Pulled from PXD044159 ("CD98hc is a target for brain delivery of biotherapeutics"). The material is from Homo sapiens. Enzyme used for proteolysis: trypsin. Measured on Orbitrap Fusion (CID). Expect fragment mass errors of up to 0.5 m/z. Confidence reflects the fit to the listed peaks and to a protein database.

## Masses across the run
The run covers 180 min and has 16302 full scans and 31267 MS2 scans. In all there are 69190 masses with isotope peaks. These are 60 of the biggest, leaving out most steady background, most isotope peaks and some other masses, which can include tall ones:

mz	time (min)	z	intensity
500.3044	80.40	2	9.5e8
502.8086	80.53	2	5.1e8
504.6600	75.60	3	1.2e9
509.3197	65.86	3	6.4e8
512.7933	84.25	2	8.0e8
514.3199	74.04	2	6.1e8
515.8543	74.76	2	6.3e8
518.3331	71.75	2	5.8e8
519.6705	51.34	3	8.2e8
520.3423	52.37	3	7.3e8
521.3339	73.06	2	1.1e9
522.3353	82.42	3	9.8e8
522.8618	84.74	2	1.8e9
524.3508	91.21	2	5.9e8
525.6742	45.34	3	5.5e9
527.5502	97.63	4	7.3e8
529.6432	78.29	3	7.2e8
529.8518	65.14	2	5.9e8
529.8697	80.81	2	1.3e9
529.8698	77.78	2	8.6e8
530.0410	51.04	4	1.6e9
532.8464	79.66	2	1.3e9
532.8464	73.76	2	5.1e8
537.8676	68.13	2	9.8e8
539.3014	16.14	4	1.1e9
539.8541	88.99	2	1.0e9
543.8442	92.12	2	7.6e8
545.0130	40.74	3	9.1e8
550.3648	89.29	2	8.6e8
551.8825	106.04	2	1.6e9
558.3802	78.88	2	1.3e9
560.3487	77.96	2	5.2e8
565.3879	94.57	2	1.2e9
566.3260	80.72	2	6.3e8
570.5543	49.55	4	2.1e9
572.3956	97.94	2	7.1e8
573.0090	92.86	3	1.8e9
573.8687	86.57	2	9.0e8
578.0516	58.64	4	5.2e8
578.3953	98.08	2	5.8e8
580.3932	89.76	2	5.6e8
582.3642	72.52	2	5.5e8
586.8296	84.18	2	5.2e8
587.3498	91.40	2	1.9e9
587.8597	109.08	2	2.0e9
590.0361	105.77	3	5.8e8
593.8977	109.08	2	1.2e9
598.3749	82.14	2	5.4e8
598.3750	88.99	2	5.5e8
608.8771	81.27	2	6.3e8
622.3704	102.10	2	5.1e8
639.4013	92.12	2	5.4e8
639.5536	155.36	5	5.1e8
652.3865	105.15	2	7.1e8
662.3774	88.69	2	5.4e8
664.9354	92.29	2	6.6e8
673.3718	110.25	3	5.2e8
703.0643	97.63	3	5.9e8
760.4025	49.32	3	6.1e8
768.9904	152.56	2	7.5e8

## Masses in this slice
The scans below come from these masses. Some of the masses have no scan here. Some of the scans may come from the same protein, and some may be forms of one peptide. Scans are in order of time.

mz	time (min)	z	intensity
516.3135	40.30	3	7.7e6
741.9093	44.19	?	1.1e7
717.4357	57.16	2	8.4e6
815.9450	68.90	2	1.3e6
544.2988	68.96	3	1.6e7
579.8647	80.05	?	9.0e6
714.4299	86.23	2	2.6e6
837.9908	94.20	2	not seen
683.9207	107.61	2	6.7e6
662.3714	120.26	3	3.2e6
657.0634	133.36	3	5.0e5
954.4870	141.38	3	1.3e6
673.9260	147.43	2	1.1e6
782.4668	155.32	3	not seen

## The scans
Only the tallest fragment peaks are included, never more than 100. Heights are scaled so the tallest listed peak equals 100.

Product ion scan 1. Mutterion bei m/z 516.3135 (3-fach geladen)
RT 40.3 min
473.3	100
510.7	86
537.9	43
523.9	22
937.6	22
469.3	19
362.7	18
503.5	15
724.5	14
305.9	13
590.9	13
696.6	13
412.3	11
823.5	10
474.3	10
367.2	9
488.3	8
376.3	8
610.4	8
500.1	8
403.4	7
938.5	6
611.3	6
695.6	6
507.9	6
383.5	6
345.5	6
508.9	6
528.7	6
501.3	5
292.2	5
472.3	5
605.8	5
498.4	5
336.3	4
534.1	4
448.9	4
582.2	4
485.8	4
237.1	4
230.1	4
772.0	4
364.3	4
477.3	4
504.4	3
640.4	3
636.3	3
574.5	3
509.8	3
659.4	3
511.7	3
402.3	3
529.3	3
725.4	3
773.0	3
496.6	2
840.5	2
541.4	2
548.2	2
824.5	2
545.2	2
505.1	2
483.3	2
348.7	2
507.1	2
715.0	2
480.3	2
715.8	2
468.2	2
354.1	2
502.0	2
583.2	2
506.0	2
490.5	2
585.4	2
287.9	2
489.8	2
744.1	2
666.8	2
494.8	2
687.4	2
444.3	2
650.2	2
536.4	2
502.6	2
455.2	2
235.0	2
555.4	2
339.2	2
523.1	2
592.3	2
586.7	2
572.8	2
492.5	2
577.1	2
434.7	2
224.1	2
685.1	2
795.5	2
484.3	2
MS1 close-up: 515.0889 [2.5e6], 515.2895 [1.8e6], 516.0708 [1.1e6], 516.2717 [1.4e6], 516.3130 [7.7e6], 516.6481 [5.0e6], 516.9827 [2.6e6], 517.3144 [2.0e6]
Best hit: (+229.16)-HPFIVNHPK(+229.16)
P(correct): 0.99
Alternatives: none found
Explained peaks:
305.9,y3++
362.7,y4++ or b4++
367.2,b1
376.3,y1
412.3,y5++ or b5++
473.3,y2
474.3,y2 13C
510.7,precursor-H2O+++
537.9,b7++
590.9,y8++
610.4,y3
724.5,y4 or b4
823.5,y5 or b5
937.6,b6
938.5,b6 13C

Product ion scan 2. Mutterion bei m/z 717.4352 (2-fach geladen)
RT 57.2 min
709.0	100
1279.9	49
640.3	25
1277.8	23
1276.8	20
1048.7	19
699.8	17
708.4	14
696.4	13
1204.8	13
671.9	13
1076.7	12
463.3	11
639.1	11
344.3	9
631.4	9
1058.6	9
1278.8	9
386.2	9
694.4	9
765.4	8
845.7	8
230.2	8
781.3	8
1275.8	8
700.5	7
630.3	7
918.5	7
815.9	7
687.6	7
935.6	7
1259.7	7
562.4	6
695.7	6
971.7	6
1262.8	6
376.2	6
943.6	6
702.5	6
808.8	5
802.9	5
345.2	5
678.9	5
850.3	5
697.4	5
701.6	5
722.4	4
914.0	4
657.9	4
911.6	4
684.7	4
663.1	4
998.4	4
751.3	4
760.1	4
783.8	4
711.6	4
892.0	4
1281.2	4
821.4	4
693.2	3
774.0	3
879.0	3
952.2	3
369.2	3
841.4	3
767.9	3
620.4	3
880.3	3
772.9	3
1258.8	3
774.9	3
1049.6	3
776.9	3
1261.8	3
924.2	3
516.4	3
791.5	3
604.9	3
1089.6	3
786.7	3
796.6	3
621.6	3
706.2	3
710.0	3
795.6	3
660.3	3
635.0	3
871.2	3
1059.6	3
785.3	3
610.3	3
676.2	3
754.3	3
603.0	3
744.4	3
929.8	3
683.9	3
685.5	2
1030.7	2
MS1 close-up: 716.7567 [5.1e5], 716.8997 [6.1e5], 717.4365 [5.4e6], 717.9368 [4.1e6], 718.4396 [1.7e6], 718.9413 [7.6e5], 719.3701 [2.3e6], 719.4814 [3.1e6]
Best hit: (+229.16)-RLNVC(+57.02)VSK(+229.16)
P(correct): 0.95
Alternatives: none found
Explained peaks:
376.2,y1
386.2,b1
463.3,y2
562.4,y3
694.4,b4-H2O
708.4,precursor-H2O++
722.4,y4
821.4,y5
918.5,y6-NH3
935.6,y6
971.7,b6
1048.7,y7
1049.6,y7 13C
1058.6,b7
1059.6,b7 13C

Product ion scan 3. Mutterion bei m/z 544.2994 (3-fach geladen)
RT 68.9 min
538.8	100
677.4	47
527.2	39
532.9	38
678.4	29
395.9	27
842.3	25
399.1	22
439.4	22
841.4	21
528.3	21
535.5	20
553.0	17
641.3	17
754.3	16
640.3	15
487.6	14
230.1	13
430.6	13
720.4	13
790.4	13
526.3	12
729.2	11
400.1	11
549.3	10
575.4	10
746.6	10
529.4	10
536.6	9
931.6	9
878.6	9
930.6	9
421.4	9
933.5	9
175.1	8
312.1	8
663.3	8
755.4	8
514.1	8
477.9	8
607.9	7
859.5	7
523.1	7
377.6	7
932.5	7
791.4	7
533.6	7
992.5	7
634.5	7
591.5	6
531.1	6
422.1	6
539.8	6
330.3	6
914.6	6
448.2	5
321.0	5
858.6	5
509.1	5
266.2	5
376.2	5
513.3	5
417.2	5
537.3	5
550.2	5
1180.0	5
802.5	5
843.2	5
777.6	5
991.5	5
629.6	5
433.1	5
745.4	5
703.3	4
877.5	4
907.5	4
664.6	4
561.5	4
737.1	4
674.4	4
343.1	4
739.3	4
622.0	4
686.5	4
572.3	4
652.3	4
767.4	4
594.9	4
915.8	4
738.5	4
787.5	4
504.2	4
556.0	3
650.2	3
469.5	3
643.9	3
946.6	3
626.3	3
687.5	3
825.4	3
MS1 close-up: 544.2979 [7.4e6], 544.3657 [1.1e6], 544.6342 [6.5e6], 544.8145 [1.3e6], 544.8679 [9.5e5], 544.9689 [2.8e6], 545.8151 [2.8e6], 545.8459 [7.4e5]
Best hit: (+229.16)-AFTQLSNLQSHR
P(correct): 0.99
Alternatives: none found
Explained peaks:
175.1,y1
312.1,y2
399.1,y3
421.4,y7++
439.4,b6++
448.2,b2
477.9,y8++
527.2,y4
532.9,y9-H2O++
549.3,b3
550.2,b3 13C
553.0,b8++
640.3,y5
677.4,b4
729.2,b11++
754.3,y6
755.4,y6 13C
790.4,b5
791.4,b5 13C
841.4,y7
859.5,b6-H2O
877.5,b6
991.5,b7

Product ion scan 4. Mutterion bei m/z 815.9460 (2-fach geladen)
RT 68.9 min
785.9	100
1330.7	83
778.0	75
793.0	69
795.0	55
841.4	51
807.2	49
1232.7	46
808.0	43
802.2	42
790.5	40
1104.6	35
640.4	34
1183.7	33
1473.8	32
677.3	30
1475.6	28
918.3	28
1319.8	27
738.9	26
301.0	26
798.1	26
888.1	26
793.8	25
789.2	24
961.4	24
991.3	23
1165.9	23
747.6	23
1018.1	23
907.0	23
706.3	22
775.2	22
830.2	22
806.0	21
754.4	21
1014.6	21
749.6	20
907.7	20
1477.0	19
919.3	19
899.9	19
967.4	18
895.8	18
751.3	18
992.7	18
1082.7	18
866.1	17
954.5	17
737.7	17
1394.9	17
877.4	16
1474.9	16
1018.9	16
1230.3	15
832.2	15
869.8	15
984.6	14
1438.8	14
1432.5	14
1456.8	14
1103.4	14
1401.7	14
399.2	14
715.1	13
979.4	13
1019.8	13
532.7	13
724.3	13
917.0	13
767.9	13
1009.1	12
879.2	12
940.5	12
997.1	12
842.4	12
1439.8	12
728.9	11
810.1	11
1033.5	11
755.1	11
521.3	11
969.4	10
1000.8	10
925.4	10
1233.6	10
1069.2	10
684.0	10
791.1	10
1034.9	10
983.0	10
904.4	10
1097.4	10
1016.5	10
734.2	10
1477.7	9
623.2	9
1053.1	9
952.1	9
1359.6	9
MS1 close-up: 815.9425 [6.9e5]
The same neutral mass as scan 3, in a different charge state and at about the same time. Shared peaks include scan 3's b4, b5, y3, y5, y6 and y7.
Best hit: (+229.16)-AFTQLSNLQSHR
P(correct): 0.99
Alternatives: none found
Explained peaks:
399.2,y3
521.3,a3
640.4,y5
677.3,b4
754.4,y6
790.5,b5
807.2,precursor-H2O++
841.4,y7
842.4,y7 13C
954.5,y8
1082.7,y9
1104.6,b8
1183.7,y10
1232.7,b9
1233.6,b9 13C
1319.8,b10
1330.7,y11
1438.8,b11-H2O
1456.8,b11

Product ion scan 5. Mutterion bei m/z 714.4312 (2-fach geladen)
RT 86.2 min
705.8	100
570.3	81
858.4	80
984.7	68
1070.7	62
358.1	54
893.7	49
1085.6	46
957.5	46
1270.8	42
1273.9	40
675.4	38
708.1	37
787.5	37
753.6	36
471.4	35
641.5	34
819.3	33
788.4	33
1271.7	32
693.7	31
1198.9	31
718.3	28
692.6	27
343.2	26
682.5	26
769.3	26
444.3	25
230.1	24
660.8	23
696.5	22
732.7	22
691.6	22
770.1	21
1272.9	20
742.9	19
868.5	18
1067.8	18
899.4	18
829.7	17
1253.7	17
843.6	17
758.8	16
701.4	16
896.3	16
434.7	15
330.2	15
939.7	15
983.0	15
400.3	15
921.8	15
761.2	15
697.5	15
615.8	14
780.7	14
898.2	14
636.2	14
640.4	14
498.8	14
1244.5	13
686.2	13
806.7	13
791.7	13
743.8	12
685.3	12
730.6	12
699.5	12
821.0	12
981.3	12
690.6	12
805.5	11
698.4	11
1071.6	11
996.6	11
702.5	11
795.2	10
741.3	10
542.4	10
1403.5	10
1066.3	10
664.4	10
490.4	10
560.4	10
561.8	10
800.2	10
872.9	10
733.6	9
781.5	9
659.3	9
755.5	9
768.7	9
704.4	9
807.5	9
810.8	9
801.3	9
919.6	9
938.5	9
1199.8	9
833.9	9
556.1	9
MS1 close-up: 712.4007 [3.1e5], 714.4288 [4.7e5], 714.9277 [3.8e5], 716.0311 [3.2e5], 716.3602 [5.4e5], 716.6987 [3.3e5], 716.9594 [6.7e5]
Best hit: (+229.16)-QLVAGAVAGAVSR
P(correct): 0.99
Alternatives: none found
Explained peaks:
330.2,a1 or y7++
343.2,y3-H2O
358.1,b1
471.4,b2
542.4,a3
560.4,y6
570.3,b3
641.5,b4
659.3,y7
705.8,precursor-H2O++
730.6,y8
769.3,b6 or y9-H2O
787.5,y9
858.4,y10
868.5,b7
939.7,b8
957.5,y11
996.6,b9
1067.8,b10
1070.7,y12
1071.6,y12 13C
1253.7,b12

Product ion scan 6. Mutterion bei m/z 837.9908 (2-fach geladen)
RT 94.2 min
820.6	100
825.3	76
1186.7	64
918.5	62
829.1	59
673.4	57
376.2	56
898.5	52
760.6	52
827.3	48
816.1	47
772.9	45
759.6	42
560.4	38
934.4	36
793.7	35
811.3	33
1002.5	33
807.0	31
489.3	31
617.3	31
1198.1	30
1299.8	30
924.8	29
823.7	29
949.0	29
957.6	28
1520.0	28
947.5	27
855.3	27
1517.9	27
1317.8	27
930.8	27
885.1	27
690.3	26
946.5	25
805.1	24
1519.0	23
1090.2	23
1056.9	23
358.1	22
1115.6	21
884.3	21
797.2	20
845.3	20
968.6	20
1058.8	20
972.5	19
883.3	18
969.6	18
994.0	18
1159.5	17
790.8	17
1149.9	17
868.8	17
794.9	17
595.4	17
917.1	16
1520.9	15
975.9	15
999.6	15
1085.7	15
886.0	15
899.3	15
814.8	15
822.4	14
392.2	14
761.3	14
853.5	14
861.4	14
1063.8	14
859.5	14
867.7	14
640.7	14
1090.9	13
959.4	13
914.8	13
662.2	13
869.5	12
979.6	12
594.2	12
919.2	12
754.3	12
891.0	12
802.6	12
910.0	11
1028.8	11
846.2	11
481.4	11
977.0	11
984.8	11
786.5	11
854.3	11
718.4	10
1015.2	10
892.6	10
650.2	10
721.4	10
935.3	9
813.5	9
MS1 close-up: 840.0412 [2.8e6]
Best hit: (+229.16)-QMQTHFLALK(+229.16)
P(correct): 0.99
Alternatives: none found
Explained peaks:
358.1,b1
376.2,y1
489.3,b2 or y2
560.4,y3
617.3,b3
673.4,y4
690.3,a4
718.4,b4
820.6,y5
829.1,precursor-H2O++
855.3,b5
957.6,y6
1002.5,b6
1058.8,y7
1115.6,b7
1186.7,y8
1299.8,b9
1317.8,y9

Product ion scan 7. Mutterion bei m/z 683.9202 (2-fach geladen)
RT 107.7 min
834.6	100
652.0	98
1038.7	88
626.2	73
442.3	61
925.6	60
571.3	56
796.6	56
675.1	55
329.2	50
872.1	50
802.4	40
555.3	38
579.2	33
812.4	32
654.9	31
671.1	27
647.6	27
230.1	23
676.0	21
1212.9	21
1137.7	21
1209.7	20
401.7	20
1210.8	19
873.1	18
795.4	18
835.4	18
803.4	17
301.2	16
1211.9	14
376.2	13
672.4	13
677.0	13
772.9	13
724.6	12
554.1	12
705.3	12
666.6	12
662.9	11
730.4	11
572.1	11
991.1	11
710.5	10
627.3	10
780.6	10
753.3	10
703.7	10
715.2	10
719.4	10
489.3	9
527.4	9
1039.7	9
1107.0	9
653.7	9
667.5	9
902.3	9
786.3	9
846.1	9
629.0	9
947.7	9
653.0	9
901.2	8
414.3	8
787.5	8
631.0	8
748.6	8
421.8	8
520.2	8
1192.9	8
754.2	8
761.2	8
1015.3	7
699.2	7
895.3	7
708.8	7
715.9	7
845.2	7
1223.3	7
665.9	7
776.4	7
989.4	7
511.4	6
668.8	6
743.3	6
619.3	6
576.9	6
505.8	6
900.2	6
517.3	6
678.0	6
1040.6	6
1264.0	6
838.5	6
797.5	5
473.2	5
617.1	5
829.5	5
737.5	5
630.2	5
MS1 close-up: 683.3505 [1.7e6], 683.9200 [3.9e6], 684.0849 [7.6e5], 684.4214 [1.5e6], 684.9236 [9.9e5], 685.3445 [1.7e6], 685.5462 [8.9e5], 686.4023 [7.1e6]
Best hit: (+229.16)-VIIQLPANGGR
P(correct): 0.98
Alternatives: none found
Explained peaks:
301.2,a1
329.2,b1
414.3,a2
442.3,b2
527.4,a3
555.3,b3
571.3,y6
572.1,y6 13C
675.1,precursor-H2O++
795.4,y8-NH3
796.6,b5
797.5,b5 13C
812.4,y8
925.6,y9
947.7,b7-NH3
1038.7,y10
1039.7,y10 13C
1192.9,b10

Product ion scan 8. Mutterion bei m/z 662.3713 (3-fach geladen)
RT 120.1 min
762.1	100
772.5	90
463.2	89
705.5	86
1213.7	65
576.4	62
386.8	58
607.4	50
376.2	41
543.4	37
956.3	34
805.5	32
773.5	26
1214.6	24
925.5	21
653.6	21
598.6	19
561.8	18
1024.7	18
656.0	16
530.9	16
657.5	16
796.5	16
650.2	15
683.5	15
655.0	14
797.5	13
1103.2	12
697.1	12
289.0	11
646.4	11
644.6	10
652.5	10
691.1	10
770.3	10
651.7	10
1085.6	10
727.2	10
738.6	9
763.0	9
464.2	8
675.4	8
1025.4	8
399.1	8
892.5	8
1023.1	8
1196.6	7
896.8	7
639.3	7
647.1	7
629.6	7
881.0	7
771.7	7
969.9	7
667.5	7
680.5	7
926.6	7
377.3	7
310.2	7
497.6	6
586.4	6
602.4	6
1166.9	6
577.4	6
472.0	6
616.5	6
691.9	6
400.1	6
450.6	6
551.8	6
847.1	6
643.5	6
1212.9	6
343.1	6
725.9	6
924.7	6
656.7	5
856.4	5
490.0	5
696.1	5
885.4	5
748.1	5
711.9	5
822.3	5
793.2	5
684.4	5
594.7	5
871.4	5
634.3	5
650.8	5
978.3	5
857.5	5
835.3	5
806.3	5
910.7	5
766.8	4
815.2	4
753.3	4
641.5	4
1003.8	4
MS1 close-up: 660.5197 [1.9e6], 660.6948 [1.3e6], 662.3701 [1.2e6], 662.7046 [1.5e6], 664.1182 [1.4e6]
Best hit: (+229.16)-LGPWNQC(+57.02)QPVISK(+229.16)
P(correct): 0.99
Alternatives: none found
Explained peaks:
289.0,y3++
376.2,y1
377.3,y1 13C
386.8,y5++
463.2,y2 or b6++
530.9,y7++
543.4,b7++
576.4,y3
577.4,y3 13C
598.6,b8-H2O++
607.4,b8++
656.0,b9++
657.5,y4-H2O
675.4,y4
683.5,b4
684.4,b4 13C
705.5,b10++
762.1,b11++
772.5,y5
773.5,y5 13C
796.5,b12-H2O++
805.5,b12++
925.5,b6
926.6,b6 13C
1085.6,b7
1213.7,b8
1214.6,b8 13C

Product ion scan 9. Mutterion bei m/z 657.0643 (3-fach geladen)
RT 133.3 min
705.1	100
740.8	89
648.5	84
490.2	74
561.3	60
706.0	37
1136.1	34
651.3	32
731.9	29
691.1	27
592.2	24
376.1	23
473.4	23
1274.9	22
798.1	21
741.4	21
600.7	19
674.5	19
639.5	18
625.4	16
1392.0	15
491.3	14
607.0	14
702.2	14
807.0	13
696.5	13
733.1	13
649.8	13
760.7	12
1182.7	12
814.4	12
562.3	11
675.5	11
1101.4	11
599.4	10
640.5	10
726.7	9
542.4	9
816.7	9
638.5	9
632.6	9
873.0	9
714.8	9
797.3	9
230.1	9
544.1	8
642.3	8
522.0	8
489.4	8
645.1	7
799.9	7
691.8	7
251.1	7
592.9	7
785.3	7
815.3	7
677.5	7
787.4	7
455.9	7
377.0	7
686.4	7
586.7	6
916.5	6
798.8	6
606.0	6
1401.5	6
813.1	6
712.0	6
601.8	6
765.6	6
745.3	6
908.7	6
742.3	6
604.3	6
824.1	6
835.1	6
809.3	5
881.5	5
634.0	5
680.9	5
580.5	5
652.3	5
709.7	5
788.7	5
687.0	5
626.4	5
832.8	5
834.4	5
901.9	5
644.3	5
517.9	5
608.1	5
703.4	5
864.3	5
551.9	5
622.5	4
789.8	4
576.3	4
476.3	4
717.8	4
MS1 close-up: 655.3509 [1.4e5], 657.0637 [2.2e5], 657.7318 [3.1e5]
Best hit: VHLPNGSPIPAVLLANK(+229.16)
P(correct): 0.70
Alternatives: something else (0.30)
Explained peaks:
376.1,y1
377.0,y1 13C
490.2,y2
491.3,y2 13C
542.4,b11++
544.1,b5-NH3 or y3-NH3
561.3,y3 or b5
592.2,b12++
632.6,y10++
639.5,b13-H2O++
648.5,b13++
651.3,precursor-H2O+++
674.5,y4
675.5,y4 13C
731.9,b15-NH3++ or b15-H2O++
740.8,b15++
787.4,y5
797.3,b16++
1182.7,b12

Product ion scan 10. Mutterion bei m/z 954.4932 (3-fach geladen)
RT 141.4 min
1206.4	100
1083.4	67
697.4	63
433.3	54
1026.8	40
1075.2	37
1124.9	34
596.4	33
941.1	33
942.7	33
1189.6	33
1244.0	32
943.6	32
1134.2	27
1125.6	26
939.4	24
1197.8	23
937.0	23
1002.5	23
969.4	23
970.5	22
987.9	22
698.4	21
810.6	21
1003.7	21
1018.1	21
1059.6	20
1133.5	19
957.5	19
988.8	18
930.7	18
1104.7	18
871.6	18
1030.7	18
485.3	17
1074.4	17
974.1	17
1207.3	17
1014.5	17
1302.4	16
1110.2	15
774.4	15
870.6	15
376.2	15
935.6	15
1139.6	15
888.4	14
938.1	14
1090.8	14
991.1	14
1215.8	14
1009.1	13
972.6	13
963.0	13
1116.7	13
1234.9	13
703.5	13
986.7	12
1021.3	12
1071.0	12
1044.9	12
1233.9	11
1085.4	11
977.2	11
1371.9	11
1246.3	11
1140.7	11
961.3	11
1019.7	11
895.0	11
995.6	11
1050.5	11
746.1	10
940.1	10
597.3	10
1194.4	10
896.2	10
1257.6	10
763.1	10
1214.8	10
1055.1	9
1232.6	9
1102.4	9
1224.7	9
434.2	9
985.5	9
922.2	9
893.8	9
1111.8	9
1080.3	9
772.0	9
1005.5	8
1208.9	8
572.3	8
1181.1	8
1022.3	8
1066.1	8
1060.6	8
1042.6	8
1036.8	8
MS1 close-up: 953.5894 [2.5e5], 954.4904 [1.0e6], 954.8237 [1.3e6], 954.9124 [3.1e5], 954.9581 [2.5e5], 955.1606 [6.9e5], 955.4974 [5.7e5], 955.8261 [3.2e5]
Best hit: (+229.16)-GVVSMANNGPNTNGSQFFITYGK(+229.16)
P(correct): 0.99
Alternatives: none found
Explained peaks:
376.2,y1
433.3,y2
434.2,y2 13C
485.3,b3
572.3,b4
596.4,y3
597.3,y3 13C
697.4,y4
698.4,y4 13C
703.5,b5
746.1,y11++
772.0,b14++
774.4,b6
810.6,y5
888.4,b7
930.7,y15++
957.5,y6
985.5,b8-NH3
1002.5,b8
1026.8,b18++
1042.6,b9-NH3
1059.6,b9
1060.6,b9 13C
1080.3,y18++
1083.4,b19++
1104.7,y7
1124.9,b20-H2O++
1139.6,b10-NH3
1140.7,b10-NH3 13C
1232.6,y8
1244.0,b22++

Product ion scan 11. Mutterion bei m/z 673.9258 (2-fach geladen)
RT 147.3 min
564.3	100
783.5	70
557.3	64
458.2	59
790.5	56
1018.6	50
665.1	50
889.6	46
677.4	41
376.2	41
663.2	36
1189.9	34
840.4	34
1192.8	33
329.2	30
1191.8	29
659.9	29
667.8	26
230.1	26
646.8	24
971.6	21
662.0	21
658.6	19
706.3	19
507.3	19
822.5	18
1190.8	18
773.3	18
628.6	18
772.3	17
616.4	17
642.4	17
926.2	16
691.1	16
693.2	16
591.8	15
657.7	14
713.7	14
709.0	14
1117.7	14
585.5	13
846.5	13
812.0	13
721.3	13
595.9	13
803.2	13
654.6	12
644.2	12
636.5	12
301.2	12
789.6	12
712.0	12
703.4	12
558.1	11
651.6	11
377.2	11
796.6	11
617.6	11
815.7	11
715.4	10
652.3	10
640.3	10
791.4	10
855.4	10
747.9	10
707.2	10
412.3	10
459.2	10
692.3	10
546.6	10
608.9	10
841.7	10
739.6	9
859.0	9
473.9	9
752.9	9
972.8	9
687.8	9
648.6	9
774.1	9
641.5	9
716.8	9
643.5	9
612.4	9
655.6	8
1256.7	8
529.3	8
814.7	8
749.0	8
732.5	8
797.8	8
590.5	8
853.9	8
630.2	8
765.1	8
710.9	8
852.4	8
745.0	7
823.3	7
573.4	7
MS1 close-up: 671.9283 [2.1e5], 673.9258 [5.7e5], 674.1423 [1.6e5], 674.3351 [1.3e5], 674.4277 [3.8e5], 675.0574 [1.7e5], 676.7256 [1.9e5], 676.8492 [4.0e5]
Best hit: (+229.16)-VEVLLGMK(+229.16)
P(correct): 0.99
Alternatives: none found
Explained peaks:
301.2,a1
329.2,b1
376.2,y1
377.2,y1 13C
458.2,b2
459.2,b2 13C
507.3,y2
529.3,a3
557.3,b3
564.3,y3
665.1,precursor-H2O++
677.4,y4
783.5,b5
790.5,y5
791.4,y5 13C
822.5,b6-H2O
840.4,b6
889.6,y6
971.6,b7
1018.6,y7

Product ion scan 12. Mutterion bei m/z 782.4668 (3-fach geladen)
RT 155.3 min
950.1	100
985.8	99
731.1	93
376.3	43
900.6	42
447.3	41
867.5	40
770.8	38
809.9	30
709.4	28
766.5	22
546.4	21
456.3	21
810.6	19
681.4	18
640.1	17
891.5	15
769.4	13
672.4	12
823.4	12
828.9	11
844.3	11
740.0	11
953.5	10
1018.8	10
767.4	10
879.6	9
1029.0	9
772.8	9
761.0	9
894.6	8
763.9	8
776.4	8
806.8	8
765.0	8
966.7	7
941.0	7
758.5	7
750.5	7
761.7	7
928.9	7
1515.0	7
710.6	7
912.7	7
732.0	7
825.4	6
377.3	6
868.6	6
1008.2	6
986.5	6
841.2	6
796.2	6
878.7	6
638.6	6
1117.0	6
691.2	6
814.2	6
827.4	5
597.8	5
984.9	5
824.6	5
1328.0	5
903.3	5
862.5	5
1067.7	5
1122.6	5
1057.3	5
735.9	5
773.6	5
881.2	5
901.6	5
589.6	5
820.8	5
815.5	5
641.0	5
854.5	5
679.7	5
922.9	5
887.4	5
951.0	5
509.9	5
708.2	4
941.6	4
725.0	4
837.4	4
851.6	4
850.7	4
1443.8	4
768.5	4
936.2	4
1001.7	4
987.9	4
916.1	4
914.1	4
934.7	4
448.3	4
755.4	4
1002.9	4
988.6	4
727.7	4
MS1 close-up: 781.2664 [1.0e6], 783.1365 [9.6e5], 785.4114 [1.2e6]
Best hit: (+229.16)-LIPAGPITQGTTVSAYVAK(+229.16)
P(correct): 0.99
Alternatives: none found
Explained peaks:
376.3,y1
377.3,y1 13C
447.3,y2
448.3,y2 13C
456.3,b2
546.4,y3
640.1,b11++
681.4,b5
709.4,y4
710.6,y4 13C
731.1,b13-H2O++
740.0,b13++
809.9,b15-H2O++
867.5,y6
868.6,y6 13C
891.5,b16-H2O++ or b7
900.6,b16++
950.1,b17++
966.7,y7
985.8,b18++
1067.7,y8

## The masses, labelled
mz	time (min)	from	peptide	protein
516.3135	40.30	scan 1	(+229.16)-HPFIVNHPK(+229.16)	ADAR
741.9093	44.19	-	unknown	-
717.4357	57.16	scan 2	(+229.16)-RLNVC(+57.02)VSK(+229.16)	HNRNPLL
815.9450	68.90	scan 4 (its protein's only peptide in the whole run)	(+229.16)-AFTQLSNLQSHR	ZNF384 (rests on one peptide)
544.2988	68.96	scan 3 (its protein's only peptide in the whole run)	(+229.16)-AFTQLSNLQSHR	ZNF384 (rests on one peptide)
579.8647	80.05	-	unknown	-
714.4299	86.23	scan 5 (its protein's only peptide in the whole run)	(+229.16)-QLVAGAVAGAVSR	SLC25A23 (rests on one peptide)
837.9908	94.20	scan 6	(+229.16)-QMQTHFLALK(+229.16)	UACA
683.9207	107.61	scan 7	(+229.16)-VIIQLPANGGR	THSD7A
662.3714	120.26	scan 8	(+229.16)-LGPWNQC(+57.02)QPVISK(+229.16)	THSD7A
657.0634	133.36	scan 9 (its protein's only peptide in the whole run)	VHLPNGSPIPAVLLANK(+229.16) (uncertain)	RAB32, if the peptide is right (rests on one peptide)
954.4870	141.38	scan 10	(+229.16)-GVVSMANNGPNTNGSQFFITYGK(+229.16)	PPIL3
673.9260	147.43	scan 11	(+229.16)-VEVLLGMK(+229.16)	THSD7A
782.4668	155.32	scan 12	(+229.16)-LIPAGPITQGTTVSAYVAK(+229.16)	PDE10A

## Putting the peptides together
- Scans 7, 8 and 11: 3 peptides of Thrombospondin type-1 domain-containing protein 7A (THSD7A, Q9UPZ6). These scans cover residues 126-138, 802-812 and 979-986 of its 1657 residues.